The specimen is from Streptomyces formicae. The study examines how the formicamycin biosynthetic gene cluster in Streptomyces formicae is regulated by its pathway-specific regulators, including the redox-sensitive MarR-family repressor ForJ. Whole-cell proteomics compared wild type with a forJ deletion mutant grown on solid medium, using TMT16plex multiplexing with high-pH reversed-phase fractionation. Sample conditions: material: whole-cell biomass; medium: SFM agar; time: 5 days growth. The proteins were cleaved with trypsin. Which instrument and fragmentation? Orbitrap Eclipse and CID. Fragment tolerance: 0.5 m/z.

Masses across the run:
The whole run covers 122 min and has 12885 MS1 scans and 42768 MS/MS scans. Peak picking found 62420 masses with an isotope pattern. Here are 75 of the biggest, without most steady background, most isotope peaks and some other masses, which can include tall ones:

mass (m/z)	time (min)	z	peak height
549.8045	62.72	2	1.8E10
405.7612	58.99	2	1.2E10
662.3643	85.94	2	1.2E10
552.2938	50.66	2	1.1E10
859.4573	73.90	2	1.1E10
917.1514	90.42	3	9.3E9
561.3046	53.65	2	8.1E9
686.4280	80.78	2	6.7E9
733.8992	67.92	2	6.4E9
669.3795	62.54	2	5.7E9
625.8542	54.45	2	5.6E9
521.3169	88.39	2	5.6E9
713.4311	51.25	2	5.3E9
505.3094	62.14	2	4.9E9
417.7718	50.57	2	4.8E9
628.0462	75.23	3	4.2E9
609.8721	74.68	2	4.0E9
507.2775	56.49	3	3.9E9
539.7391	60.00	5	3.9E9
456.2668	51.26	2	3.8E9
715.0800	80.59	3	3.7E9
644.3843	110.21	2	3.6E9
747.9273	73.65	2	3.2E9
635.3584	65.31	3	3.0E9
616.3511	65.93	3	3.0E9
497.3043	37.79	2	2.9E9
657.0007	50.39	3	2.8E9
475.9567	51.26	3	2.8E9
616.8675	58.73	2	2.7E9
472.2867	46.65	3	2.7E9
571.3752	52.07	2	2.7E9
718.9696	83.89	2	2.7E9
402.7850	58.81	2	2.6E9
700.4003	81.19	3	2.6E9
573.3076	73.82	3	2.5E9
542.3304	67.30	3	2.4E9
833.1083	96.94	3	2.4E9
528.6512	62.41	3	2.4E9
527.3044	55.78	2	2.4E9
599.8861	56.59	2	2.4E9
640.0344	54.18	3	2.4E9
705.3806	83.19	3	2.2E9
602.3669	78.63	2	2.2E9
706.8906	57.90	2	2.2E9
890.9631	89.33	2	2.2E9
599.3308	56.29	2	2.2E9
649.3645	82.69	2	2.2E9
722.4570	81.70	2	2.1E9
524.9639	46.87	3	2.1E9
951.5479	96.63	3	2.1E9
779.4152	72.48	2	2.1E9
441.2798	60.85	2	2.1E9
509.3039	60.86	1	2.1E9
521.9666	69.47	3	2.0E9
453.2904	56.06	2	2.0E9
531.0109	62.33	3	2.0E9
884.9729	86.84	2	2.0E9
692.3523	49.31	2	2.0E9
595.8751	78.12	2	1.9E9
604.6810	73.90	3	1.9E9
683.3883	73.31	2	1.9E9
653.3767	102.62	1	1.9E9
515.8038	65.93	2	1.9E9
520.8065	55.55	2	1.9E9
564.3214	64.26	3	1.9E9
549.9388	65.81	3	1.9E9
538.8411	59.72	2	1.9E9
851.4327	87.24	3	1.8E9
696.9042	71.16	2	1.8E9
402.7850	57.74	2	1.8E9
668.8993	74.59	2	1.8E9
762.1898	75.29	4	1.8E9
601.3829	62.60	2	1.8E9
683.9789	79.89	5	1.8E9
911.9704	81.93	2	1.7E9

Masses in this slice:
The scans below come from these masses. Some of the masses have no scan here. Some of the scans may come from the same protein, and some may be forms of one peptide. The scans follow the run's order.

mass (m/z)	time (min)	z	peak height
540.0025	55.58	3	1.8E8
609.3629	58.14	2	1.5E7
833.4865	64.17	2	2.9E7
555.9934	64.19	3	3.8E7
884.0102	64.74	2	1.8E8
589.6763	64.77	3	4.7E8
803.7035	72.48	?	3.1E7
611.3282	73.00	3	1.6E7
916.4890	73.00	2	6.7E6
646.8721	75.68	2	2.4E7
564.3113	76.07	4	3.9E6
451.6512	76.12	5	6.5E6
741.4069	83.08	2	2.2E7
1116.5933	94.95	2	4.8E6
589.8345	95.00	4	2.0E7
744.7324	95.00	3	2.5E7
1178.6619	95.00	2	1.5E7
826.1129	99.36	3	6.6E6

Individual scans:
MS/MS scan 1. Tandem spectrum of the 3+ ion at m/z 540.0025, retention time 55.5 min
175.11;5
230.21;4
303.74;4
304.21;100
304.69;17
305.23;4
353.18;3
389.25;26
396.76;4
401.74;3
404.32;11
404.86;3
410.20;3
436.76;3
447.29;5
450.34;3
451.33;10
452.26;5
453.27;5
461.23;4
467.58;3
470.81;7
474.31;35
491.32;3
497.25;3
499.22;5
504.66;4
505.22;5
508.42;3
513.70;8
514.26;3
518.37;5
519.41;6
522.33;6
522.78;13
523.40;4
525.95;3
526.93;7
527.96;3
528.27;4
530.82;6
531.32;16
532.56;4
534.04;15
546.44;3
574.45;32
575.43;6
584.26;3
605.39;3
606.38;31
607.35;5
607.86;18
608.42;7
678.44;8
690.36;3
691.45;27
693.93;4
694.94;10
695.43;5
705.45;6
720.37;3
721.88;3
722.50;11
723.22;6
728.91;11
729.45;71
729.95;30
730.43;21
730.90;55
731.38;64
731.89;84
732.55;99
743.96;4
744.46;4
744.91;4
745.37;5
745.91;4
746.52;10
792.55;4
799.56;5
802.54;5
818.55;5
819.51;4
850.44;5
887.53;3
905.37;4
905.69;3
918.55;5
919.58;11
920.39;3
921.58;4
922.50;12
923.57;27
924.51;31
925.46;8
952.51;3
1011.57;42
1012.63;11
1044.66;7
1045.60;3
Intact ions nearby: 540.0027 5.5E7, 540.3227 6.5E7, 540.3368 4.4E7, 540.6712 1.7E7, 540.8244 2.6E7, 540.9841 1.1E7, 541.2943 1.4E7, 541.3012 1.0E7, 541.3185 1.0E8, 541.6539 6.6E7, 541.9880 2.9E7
Best candidate: [+304.2071]-VGIPQPDK[+304.2071]R
Confidence in the match: 0.99
Lower-ranked matches: none
Protein: Methionine ABC transporter ATP-binding protein (KY5_5632, A0A291QFT4)
Fragment assignments:
y1	175.11
y2^2	304.21
b1	404.32
b2	461.23
y5^2	474.31
y6^2	522.78
parent-18^3	534.04
a3	546.44
b3	574.45
b3 isotope	575.43
y8^2	607.86
y3	722.50
b5	799.56
b7	1011.57
b7 isotope	1012.63
y6	1044.66
y6 isotope	1045.60

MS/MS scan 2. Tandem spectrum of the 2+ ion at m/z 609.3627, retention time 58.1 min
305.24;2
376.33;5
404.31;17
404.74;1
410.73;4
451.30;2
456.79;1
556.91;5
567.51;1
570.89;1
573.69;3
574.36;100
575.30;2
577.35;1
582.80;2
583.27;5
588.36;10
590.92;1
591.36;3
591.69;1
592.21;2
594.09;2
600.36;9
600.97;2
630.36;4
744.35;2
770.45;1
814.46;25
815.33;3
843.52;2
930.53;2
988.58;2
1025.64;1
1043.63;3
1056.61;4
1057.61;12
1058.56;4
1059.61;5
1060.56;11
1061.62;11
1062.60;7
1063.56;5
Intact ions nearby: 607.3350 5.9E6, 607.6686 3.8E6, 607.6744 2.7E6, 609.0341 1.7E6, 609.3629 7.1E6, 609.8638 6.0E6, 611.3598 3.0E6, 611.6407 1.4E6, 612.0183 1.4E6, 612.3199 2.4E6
Best candidate: [+304.2071]-VPENVSLR
Confidence in the match: 0.99
Lower-ranked matches: none
Protein: Uncharacterized protein (KY5_5171, A0A291QEQ5)
Fragment assignments:
a1	376.33
b1	404.31
y5	588.36
parent-18^2	600.36
b3	630.36
b4	744.35
y7	814.46
y7 isotope	815.33
b5	843.52
b6	930.53
b7-18	1025.64
b7	1043.63

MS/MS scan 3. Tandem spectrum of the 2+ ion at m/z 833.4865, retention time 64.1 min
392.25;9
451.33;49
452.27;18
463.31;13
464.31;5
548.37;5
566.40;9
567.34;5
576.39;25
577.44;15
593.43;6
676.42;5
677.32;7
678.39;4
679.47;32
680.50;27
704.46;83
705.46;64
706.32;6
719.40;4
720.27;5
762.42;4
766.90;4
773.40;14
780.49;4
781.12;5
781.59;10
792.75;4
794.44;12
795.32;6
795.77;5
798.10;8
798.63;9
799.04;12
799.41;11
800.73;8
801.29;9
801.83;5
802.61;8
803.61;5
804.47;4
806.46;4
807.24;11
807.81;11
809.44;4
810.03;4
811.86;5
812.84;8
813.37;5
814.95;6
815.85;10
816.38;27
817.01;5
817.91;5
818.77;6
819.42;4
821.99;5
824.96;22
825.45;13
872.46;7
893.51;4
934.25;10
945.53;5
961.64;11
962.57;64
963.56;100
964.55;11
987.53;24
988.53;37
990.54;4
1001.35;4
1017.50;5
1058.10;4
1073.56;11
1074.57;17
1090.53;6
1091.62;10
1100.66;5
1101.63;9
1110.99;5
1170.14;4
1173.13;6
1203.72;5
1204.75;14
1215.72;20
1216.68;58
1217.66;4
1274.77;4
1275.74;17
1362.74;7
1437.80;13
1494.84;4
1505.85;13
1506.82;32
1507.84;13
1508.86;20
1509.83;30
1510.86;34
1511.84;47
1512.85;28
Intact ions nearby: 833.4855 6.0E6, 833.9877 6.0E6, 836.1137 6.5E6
Best candidate: [+304.2071]-SALQPADLDK[+304.2071]
Confidence in the match: 0.99
Lower-ranked matches: none
Protein: Desferrioxamine E transporter (KY5_2920, A0A291Q8Q3)
Fragment assignments:
b1	392.25
y1	451.33
y1 isotope	452.27
b2	463.31
b2 isotope	464.31
y2	566.40
b3	576.39
a4	676.42
y3	679.47
b4	704.46
y4	794.44
y4 isotope	795.32
b6	872.46
y6-17	945.53
y6	962.57
b7	987.53
y7-17	1073.56
y7	1090.53
b8	1100.66
y8	1203.72
b9	1215.72
y9	1274.77

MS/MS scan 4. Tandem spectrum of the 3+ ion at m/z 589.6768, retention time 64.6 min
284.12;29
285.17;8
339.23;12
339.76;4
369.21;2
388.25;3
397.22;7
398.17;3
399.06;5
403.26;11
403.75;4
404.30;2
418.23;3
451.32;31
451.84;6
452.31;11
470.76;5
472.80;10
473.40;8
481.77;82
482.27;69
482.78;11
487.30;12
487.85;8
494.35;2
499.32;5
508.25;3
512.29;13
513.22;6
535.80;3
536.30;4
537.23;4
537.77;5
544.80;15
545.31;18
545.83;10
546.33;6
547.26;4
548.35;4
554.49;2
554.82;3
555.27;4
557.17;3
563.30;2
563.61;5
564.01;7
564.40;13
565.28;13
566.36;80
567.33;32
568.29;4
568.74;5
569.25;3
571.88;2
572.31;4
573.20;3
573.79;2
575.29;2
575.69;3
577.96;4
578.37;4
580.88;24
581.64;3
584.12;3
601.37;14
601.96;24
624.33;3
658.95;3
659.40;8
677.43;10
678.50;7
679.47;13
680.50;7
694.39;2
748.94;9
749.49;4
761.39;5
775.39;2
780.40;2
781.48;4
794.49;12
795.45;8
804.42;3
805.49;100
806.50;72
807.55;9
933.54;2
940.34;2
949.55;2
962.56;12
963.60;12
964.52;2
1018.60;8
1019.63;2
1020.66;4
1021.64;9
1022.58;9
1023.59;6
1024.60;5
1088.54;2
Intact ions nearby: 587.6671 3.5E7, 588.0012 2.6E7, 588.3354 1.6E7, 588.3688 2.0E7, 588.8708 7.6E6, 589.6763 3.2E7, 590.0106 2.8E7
Against scan 3, this peptide measures about 101.05 Da heavier. Shared peaks include that scan's y1, y2, y3, y4 and y6. Shifted by that mass: scan 3's b2 to 564.40 (b3 here), b3 to 677.43 (b4 here), b4 to 805.49 (b5 here), b7 to 1088.54 (b8 here).
Best candidate: [+304.2071]-TSALQPADLDK[+304.2071]
Confidence in the match: 0.99
Lower-ranked matches: none
Protein: Desferrioxamine E transporter (KY5_2920, A0A291Q8Q3)
Fragment assignments:
b4^2	339.23
b5^2	403.26
y1	451.32
y6-18^2	472.80
y6^2	481.77
b7^2	487.30
b8^2	544.80
b3	564.40
y2	566.36
y2 isotope	567.33
b9^2	601.37
b4	677.43
y3	679.47
y3 isotope	680.50
y4	794.49
b5	805.49
y6	962.56
b8	1088.54

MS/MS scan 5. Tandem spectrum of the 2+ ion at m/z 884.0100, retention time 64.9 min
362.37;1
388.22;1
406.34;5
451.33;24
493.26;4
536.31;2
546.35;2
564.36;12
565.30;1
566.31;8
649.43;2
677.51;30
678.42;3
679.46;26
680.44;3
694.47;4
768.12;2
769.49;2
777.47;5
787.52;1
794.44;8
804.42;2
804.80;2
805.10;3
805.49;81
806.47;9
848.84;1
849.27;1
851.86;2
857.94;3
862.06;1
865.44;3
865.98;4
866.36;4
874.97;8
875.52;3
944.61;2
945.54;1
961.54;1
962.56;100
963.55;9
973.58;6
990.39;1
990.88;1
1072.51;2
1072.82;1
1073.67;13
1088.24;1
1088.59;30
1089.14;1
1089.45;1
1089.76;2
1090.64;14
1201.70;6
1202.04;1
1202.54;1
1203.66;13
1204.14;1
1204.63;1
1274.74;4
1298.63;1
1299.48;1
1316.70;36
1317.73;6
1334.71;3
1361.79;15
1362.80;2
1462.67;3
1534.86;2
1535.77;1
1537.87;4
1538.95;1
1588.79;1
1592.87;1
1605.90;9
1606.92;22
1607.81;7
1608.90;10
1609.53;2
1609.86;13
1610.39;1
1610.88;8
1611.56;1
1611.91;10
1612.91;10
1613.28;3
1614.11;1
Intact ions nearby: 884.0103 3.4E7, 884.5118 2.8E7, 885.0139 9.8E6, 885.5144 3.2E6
Same neutral mass as scan 4, in a different charge state and at about the same time. The peaks in common include that scan's b4, b5, b8, y1, y2, y3, y4 and y6.
Best candidate: [+304.2071]-TSALQPADLDK[+304.2071]
Confidence in the match: 0.99
Lower-ranked matches: none
Protein: Desferrioxamine E transporter (KY5_2920, A0A291Q8Q3)
Fragment assignments:
b1	406.34
y1	451.33
b2	493.26
b3-18	546.35
b3	564.36
b3 isotope	565.30
y2	566.31
b4	677.51
b4 isotope	678.42
y3	679.46
y3 isotope	680.44
y4	794.44
b5	805.49
b5 isotope	806.47
y5	865.44
parent-18^2	874.97
y6	962.56
y6 isotope	963.55
b7	973.58
y7-18	1072.51
y7-17	1073.67
b8	1088.59
y7	1090.64
b9	1201.70
y8	1203.66
y9	1274.74
b10	1316.70
b10 isotope	1317.73
y10	1361.79
y10 isotope	1362.80

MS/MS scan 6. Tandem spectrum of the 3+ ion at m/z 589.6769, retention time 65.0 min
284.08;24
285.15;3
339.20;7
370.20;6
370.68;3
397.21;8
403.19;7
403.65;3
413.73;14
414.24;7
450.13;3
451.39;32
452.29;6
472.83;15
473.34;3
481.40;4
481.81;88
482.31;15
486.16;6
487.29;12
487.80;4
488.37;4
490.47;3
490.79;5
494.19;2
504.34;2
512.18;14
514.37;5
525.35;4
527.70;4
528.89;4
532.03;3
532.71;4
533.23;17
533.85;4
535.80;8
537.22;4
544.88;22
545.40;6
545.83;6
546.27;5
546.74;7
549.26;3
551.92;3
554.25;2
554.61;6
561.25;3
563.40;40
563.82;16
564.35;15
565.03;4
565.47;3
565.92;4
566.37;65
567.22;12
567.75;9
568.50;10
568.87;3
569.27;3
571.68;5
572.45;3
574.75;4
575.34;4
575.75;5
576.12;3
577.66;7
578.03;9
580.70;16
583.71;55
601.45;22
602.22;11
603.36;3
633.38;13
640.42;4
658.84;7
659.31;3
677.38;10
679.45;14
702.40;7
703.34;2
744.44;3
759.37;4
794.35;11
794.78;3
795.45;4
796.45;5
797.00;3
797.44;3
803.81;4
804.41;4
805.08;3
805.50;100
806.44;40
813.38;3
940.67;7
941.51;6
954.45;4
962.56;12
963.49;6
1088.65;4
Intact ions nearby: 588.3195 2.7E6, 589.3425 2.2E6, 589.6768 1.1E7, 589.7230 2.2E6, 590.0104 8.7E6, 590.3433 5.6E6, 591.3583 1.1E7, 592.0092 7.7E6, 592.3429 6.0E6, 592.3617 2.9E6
Same precursor as scan 4 and at about the same time. Shared peaks include that scan's b8^2, b9^2, y1, y2, y3, y4, y6 and y6^2.
Best candidate: [+304.2071]-TSALQPADLDK[+304.2071]
Confidence in the match: 0.99
Lower-ranked matches: none
Protein: Desferrioxamine E transporter (KY5_2920, A0A291Q8Q3)
Fragment assignments:
y1	451.39
y1 isotope	452.29
y6-18^2	472.83
y6^2	481.81
b7^2	487.29
b8-18^2	535.80
b8^2	544.88
y2	566.37
y2 isotope	567.22
parent-18^3	583.71
b9^2	601.45
b4	677.38
y3	679.45
y4	794.35
b5	805.50
b5 isotope	806.44
y6	962.56
y6 isotope	963.49
b8	1088.65

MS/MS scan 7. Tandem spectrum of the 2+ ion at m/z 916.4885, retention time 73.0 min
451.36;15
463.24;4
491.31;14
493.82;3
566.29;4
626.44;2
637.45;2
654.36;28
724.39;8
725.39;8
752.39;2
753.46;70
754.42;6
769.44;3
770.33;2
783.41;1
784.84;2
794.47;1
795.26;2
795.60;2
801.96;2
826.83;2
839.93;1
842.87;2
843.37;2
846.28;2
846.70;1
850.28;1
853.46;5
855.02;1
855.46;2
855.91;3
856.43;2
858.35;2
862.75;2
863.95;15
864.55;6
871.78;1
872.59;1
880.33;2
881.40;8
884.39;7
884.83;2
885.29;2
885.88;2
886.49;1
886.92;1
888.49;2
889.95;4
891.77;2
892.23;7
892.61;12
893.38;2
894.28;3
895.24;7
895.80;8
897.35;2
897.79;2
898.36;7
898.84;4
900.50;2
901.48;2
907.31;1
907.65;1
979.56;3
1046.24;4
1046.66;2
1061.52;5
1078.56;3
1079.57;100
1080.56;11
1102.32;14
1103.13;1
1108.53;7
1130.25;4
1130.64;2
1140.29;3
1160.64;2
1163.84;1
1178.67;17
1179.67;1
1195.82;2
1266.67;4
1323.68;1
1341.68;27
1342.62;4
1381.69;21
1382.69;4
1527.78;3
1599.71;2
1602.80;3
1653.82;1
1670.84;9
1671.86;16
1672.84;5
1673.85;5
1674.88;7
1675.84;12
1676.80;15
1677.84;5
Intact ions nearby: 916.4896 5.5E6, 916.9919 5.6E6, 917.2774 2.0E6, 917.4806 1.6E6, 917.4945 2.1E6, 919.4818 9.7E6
Best candidate: [+304.2071]-WYVPEESADK[+304.2071]
Confidence in the match: 0.99
Lower-ranked matches: none
Protein: Desferrioxamine E transporter (KY5_2920, A0A291Q8Q3)
Fragment assignments:
y1	451.36
a1	463.24
b1	491.31
y2	566.29
a2	626.44
b2	654.36
y4	724.39
a3	725.39
b3	753.46
b3 isotope	754.42
y5	853.46
b5	979.56
y7-18	1061.52
y7	1079.57
y7 isotope	1080.56
b6	1108.53
y8	1178.67
y8 isotope	1179.67
b8	1266.67
y9	1341.68
y9 isotope	1342.62
b9	1381.69
b9 isotope	1382.69

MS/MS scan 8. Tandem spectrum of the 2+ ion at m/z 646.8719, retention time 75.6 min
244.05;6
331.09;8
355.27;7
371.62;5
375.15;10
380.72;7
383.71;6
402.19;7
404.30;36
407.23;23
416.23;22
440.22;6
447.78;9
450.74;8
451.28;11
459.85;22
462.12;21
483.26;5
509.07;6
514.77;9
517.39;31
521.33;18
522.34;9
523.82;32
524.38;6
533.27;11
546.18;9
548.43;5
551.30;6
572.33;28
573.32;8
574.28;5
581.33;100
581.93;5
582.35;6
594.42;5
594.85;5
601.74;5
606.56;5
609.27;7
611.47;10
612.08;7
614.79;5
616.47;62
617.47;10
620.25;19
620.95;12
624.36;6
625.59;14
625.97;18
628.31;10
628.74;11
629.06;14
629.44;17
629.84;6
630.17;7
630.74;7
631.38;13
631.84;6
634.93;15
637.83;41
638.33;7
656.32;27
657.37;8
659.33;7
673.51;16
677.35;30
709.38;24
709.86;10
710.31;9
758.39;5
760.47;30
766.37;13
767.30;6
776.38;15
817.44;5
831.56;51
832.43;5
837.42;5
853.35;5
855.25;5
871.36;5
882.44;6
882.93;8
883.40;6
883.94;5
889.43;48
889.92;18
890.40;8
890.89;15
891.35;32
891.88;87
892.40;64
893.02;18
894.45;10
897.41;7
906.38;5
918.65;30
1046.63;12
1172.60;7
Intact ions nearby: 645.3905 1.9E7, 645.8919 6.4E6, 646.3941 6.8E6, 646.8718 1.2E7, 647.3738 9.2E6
Best candidate: [+304.2071]-VLVGSASQDL
Confidence in the match: 0.99
Lower-ranked matches: none
Protein: Desferrioxamine E transporter (KY5_2920, A0A291Q8Q3)
Fragment assignments:
y3	375.15
b1	404.30
y4	462.12
b2	517.39
y5	533.27
b3	616.47
b3 isotope	617.47
y6	620.25
parent-18^2	637.83
y7-18	659.33
b4	673.51
y7	677.35
y8-18	758.39
b5	760.47
y8	776.38
b6	831.56
b6 isotope	832.43
y9	889.43
b7	918.65
b8	1046.63

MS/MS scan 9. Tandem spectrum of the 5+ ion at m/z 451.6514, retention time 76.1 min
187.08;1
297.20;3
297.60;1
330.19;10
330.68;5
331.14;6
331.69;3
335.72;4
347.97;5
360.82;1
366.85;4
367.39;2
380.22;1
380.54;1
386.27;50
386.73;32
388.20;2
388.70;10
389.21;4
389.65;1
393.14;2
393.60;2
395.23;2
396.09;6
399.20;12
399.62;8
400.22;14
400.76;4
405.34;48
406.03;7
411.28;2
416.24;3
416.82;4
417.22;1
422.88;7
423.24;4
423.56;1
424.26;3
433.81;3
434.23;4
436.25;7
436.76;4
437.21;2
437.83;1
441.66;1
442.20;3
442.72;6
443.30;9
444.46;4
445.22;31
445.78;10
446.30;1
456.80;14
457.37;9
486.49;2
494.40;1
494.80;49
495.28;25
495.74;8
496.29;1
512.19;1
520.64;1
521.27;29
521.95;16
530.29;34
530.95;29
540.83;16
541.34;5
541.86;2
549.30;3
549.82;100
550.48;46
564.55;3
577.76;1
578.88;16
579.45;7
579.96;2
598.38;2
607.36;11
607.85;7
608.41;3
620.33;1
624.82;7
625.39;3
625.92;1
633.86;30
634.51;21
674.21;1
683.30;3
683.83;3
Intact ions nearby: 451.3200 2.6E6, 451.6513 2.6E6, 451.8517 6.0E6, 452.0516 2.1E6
Best candidate: [+304.2071]-HLDELEGPAVLDHLVHR
Confidence in the match: 0.99
Lower-ranked matches: none
Protein: NACHT domain-containing protein (KY5_5714c, A0A291QGJ9)
Fragment assignments:
y10^3	386.27
y6^2	388.70
b4^2	400.22
y11^3	405.34
y3	411.28
b1	442.20
y7^2	445.22
b5^2	456.80
y8^2	494.80
b6^2 or y9-18^2	521.27
y9^2	530.29
b7^2	549.82
y10^2	578.88
y11^2	607.36
b9^2	633.86

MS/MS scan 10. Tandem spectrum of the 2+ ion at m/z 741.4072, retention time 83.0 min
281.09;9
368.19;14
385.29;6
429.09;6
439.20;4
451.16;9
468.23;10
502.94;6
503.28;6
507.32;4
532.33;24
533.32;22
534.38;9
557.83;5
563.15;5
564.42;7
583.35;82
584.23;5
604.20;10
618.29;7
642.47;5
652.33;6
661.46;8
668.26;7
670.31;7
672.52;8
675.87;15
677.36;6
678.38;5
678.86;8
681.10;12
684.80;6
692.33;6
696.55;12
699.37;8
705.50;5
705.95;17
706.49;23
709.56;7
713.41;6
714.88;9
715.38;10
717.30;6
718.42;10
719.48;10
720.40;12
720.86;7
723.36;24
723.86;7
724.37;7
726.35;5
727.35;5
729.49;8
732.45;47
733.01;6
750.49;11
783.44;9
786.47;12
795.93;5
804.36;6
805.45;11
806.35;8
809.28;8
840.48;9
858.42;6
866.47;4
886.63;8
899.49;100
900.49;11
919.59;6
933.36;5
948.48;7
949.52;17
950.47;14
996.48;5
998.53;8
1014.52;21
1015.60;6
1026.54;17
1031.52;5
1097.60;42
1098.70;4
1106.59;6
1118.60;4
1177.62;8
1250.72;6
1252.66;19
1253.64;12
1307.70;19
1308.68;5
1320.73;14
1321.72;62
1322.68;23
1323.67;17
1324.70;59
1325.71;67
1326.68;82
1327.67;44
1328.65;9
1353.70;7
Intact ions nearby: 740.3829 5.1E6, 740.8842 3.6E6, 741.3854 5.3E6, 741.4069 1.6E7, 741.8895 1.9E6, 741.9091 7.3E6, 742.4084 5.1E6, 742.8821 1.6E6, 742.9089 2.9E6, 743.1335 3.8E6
Best candidate: [+304.2071]-YDLSGWAPLR
Confidence in the match: 0.99
Lower-ranked matches: none
Protein: NACHT domain-containing protein (KY5_5714c, A0A291QGJ9)
Fragment assignments:
y3-17	368.19
y3	385.29
y4-17	439.20
b1	468.23
b2	583.35
b2 isotope	584.23
y5	642.47
y6	699.37
parent-18^2	732.45
b4	783.44
y7	786.47
b5	840.48
y8	899.49
y8 isotope	900.49
y9-18	996.48
a6	998.53
y9	1014.52
y9 isotope	1015.60
b6	1026.54
b7	1097.60
b7 isotope	1098.70
b9	1307.70
b9 isotope	1308.68

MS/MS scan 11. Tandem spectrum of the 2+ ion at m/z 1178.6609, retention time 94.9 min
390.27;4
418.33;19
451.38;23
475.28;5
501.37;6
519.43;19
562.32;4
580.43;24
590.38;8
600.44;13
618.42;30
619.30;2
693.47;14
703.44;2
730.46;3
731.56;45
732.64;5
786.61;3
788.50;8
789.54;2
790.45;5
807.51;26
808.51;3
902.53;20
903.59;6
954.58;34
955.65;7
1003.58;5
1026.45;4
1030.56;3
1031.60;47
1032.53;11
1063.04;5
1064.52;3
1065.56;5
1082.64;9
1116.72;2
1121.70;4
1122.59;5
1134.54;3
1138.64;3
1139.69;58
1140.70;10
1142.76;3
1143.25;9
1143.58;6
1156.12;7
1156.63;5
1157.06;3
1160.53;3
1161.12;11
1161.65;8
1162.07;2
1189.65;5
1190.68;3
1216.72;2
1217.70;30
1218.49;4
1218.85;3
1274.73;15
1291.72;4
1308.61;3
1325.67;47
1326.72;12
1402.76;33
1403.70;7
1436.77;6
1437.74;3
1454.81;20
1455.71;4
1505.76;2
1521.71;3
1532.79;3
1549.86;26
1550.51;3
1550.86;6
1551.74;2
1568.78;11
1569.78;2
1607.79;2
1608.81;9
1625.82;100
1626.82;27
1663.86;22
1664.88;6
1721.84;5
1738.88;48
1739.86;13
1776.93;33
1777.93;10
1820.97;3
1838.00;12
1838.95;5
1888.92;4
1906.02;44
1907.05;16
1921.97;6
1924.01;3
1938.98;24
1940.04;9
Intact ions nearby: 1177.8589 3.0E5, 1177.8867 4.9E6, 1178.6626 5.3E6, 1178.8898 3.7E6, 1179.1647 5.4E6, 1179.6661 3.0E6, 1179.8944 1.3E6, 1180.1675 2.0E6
Best candidate: [+304.2071]-LTVIGNEWGQFNIEK[+304.2071]
Confidence in the match: 0.99
Lower-ranked matches: none
Protein: Desferrioxamine E transporter (KY5_2920, A0A291Q8Q3)
Fragment assignments:
a1	390.27
b1	418.33
y1	451.38
b2-18	501.37
b2	519.43
y2-18	562.32
y2	580.43
a3	590.38
b3-18	600.44
b3	618.42
b3 isotope	619.30
y3	693.47
a4	703.44
b4	731.56
b4 isotope	732.64
b5	788.50
y4-17	790.45
y4	807.51
y4 isotope	808.51
b6	902.53
b6 isotope	903.59
y5	954.58
y5 isotope	955.65
a7	1003.58
b7	1031.60
b7 isotope	1032.53
y6-17	1065.56
y6	1082.64
y7-18	1121.70
y7-17	1122.59
y7	1139.69
y7 isotope	1140.70
b8	1217.70
b9	1274.73
y8-17	1308.61
y8	1325.67
y8 isotope	1326.72
b10	1402.76
b10 isotope	1403.70
y9-18	1436.77
y9	1454.81
y9 isotope	1455.71
b11-17	1532.79
b11	1549.86
y10	1568.78
y10 isotope	1569.78
y11-18	1607.79
y11-17	1608.81
y11	1625.82
y11 isotope	1626.82
b12	1663.86
b12 isotope	1664.88
y12-17	1721.84
y12	1738.88
y12 isotope	1739.86
b13	1776.93
b13 isotope	1777.93
y13-17	1820.97
y13	1838.00
y13 isotope	1838.95
b14-17	1888.92
b14	1906.02
b14 isotope	1907.05
y14-17	1921.97
y14	1938.98
y14 isotope	1940.04

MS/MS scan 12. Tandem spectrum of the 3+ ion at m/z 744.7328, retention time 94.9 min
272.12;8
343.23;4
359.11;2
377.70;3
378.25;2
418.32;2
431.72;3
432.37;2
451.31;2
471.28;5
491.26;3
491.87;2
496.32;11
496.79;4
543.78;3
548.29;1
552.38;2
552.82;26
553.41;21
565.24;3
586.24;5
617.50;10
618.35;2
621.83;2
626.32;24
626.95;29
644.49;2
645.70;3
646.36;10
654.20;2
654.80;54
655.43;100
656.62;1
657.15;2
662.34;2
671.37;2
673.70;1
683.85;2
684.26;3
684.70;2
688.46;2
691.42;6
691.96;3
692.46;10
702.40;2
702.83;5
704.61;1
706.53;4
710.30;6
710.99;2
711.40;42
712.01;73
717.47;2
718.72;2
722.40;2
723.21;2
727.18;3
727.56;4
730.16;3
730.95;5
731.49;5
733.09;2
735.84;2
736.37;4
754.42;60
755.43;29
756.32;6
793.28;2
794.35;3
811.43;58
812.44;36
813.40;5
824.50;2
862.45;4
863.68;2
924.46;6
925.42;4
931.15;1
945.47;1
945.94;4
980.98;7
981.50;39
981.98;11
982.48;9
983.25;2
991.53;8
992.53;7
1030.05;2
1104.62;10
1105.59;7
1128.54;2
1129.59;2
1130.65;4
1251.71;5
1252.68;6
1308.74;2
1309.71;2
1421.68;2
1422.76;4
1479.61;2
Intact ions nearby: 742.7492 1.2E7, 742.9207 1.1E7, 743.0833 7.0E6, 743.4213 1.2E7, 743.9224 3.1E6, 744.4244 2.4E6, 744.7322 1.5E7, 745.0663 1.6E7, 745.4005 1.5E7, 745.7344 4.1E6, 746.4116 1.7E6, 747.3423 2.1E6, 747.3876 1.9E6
Best candidate: [+304.2071]-SLDEIELFGLGPADQAPR
Confidence in the match: 0.99
Lower-ranked matches: none
Protein: NACHT domain-containing protein (KY5_5714c, A0A291QGJ9)
Fragment assignments:
y2	272.12
y3	343.23
y7^2	377.70
y4	471.28
y10^2	491.26
b6^2	496.32
b7^2	552.82
y5	586.24
b8^2	626.32
b9^2	654.80
b10-18^2	702.40
b10^2	711.40
b11-18^2	730.95
y7-18	736.37
y7	754.42
y7 isotope	755.43
y8-17	794.35
y8	811.43
y8 isotope	812.44
b5	862.45
y9	924.46
y9 isotope	925.42
b16^2	980.98
y10	981.50
b6	991.53
b6 isotope	992.53
b7	1104.62
b7 isotope	1105.59
y11	1128.54
b8	1251.71
b9	1308.74
b9 isotope	1309.71

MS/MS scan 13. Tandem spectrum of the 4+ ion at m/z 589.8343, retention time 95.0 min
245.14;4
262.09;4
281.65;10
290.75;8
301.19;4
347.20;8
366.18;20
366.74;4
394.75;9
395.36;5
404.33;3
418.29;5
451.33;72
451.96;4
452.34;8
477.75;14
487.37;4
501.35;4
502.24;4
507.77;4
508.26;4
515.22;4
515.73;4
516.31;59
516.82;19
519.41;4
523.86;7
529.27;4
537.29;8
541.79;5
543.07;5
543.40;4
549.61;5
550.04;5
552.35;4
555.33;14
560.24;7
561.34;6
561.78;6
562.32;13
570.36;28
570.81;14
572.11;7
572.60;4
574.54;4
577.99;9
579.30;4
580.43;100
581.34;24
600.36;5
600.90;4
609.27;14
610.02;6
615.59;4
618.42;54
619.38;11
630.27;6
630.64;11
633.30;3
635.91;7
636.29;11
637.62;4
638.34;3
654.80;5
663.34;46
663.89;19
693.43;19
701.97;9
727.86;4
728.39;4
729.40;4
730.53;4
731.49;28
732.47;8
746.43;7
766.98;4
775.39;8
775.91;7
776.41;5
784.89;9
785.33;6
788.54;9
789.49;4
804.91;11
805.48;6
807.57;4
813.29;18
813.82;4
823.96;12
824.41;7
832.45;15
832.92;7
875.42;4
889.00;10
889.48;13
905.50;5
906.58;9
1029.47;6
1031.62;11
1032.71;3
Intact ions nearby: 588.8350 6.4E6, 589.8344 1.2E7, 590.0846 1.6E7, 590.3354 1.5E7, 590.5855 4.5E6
The same neutral mass as scan 11, in a different charge state and at about the same time. The peaks in common include scan 11's b3, b4, b5, b7, y1, y2, y3 and y4.
Best candidate: [+304.2071]-LTVIGNEWGQFNIEK[+304.2071]
Confidence in the match: 0.99
Lower-ranked matches: none
Protein: Desferrioxamine E transporter (KY5_2920, A0A291Q8Q3)
Fragment assignments:
b1	418.29
y1	451.33
y5^2	477.75
b2-18	501.35
b7^2	516.31
b2	519.41
y2-18	562.32
y7^2	570.36
y2	580.43
y2 isotope	581.34
b8^2	609.27
b3	618.42
b3 isotope	619.38
y8^2	663.34
y3	693.43
b10^2	701.97
y9^2	727.86
b4	731.49
b4 isotope	732.47
y10^2	784.89
b5	788.54
y4	807.57
y11^2	813.29
b12^2	832.45
b13^2	889.48
b7	1031.62
b7 isotope	1032.71

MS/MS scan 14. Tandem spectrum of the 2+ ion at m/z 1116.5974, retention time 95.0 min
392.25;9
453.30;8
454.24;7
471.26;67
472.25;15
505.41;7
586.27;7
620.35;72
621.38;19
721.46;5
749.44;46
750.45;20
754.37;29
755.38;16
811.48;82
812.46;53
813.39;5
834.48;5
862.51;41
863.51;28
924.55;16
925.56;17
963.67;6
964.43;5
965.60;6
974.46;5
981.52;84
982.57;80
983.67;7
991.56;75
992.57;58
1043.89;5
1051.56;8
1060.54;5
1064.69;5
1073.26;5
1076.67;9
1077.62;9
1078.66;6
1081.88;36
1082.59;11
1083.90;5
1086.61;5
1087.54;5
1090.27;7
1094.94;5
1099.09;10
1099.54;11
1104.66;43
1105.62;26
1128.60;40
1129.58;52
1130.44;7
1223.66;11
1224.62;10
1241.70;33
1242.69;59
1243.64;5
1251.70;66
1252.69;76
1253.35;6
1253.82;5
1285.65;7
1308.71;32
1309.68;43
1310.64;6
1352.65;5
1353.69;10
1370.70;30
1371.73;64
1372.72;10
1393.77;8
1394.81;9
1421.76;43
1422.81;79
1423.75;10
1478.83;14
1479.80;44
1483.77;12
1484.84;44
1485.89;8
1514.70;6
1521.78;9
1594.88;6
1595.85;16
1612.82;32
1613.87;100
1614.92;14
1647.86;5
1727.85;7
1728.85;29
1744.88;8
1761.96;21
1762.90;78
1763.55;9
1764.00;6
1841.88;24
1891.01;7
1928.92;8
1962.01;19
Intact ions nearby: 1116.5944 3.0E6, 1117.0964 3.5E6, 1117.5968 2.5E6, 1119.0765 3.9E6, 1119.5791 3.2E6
Same neutral mass as scan 12, in a different charge state and at about the same time. Shared peaks include scan 12's b9, y4, y5, y7, y8, y9, y10 and y11.
Best candidate: [+304.2071]-SLDEIELFGLGPADQAPR
Confidence in the match: 0.99
Lower-ranked matches: none
Protein: NACHT domain-containing protein (KY5_5714c, A0A291QGJ9)
Fragment assignments:
b1	392.25
y4-18	453.30
y4	471.26
y4 isotope	472.25
b2	505.41
y5	586.27
b3	620.35
a4	721.46
b4	749.44
b4 isotope	750.45
y7	754.37
y7 isotope	755.38
y8	811.48
y8 isotope	812.46
a5	834.48
b5	862.51
b5 isotope	863.51
y9	924.55
y10	981.52
b6	991.56
b6 isotope	992.57
a7	1076.67
b7-18	1086.61
b7	1104.66
b7 isotope	1105.62
y11	1128.60
a8 or y12-18	1223.66
y12	1241.70
b8	1251.70
b9	1308.71
y13-18	1352.65
y13-17	1353.69
y13	1370.70
a10	1393.77
b10	1421.76
b11	1478.83
y14	1483.77
y15-18	1594.88
y15-17	1595.85
y15	1612.82
y16	1727.85
b14-17	1744.88
b14	1761.96

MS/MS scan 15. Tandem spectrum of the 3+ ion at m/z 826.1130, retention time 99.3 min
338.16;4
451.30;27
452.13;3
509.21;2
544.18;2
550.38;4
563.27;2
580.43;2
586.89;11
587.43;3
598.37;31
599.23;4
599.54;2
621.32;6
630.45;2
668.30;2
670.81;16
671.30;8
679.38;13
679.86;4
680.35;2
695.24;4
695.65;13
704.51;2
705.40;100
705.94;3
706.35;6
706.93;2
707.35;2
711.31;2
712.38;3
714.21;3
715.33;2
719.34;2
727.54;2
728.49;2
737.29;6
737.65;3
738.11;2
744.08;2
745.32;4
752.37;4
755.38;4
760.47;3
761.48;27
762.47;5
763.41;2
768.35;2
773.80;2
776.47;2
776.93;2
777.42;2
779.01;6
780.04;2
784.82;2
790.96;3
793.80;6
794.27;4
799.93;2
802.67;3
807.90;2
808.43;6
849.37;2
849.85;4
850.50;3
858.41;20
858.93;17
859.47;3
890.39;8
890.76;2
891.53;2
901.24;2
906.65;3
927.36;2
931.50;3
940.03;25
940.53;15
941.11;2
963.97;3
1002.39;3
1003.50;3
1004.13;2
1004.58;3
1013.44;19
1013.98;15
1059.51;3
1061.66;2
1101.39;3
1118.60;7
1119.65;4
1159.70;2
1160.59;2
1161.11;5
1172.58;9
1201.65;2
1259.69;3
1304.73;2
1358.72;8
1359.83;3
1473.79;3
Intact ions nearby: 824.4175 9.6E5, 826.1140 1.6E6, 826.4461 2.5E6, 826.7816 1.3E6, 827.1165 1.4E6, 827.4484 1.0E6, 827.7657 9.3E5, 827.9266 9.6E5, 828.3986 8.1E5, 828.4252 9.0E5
Best candidate: [+304.2071]-FYVSGSNLSVDLEYFK[+304.2071]
Confidence in the match: 0.99
Lower-ranked matches: none
Protein: Desferrioxamine E transporter (KY5_2920, A0A291Q8Q3)
Fragment assignments:
y1	451.30
b8^2	586.89
y2	598.37
y2 isotope	599.23
b9^2	630.45
b10-18^2	670.81
b10^2	679.86
y3	761.48
y3 isotope	762.47
b5	858.41
b13^2	858.93
y4	890.39
b14^2	940.03
b15^2	1013.98
b7	1059.51
y6	1118.60
y6 isotope	1119.65
b8	1172.58
b9	1259.69
y8	1304.73
b10	1358.72
b10 isotope	1359.83
b11	1473.79

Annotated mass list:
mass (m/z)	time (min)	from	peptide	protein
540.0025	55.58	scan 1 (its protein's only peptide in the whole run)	[+304.2071]-VGIPQPDK[+304.2071]R	Methionine ABC transporter ATP-binding protein (A0A291QFT4) (rests on one peptide)
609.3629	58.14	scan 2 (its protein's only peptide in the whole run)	[+304.2071]-VPENVSLR	Uncharacterized protein (A0A291QEQ5) (rests on one peptide)
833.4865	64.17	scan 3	[+304.2071]-SALQPADLDK[+304.2071]	Desferrioxamine E transporter (A0A291Q8Q3)
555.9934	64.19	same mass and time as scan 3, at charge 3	[+304.2071]-SALQPADLDK[+304.2071]	Desferrioxamine E transporter (A0A291Q8Q3)
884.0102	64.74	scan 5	[+304.2071]-TSALQPADLDK[+304.2071]	Desferrioxamine E transporter (A0A291Q8Q3)
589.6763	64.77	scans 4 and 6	[+304.2071]-TSALQPADLDK[+304.2071]	Desferrioxamine E transporter (A0A291Q8Q3)
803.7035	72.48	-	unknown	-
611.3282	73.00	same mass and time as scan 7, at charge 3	[+304.2071]-WYVPEESADK[+304.2071]	Desferrioxamine E transporter (A0A291Q8Q3)
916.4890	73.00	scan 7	[+304.2071]-WYVPEESADK[+304.2071]	Desferrioxamine E transporter (A0A291Q8Q3)
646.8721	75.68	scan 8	[+304.2071]-VLVGSASQDL	Desferrioxamine E transporter (A0A291Q8Q3)
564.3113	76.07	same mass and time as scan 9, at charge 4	[+304.2071]-HLDELEGPAVLDHLVHR	NACHT domain-containing protein (A0A291QGJ9)
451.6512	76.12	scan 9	[+304.2071]-HLDELEGPAVLDHLVHR	NACHT domain-containing protein (A0A291QGJ9)
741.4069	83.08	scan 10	[+304.2071]-YDLSGWAPLR	NACHT domain-containing protein (A0A291QGJ9)
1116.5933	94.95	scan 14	[+304.2071]-SLDEIELFGLGPADQAPR	NACHT domain-containing protein (A0A291QGJ9)
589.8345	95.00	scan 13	[+304.2071]-LTVIGNEWGQFNIEK[+304.2071]	Desferrioxamine E transporter (A0A291Q8Q3)
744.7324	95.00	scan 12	[+304.2071]-SLDEIELFGLGPADQAPR	NACHT domain-containing protein (A0A291QGJ9)
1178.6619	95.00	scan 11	[+304.2071]-LTVIGNEWGQFNIEK[+304.2071]	Desferrioxamine E transporter (A0A291Q8Q3)
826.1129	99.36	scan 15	[+304.2071]-FYVSGSNLSVDLEYFK[+304.2071]	Desferrioxamine E transporter (A0A291Q8Q3)

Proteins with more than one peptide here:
- Scans 3, 4, 5, 6, 7, 8, 11, 13 and 15: 6 peptides of Desferrioxamine E transporter (KY5_2920, A0A291Q8Q3). These scans cover residues 117-131, 152-161, 227-252 and 295-305 of its 355 residues.
- Scans 9, 10, 12 and 14: 3 peptides of NACHT domain-containing protein (KY5_5714c, A0A291QGJ9). These scans cover residues 212-229, 577-593 and 963-972 of its 1015 residues.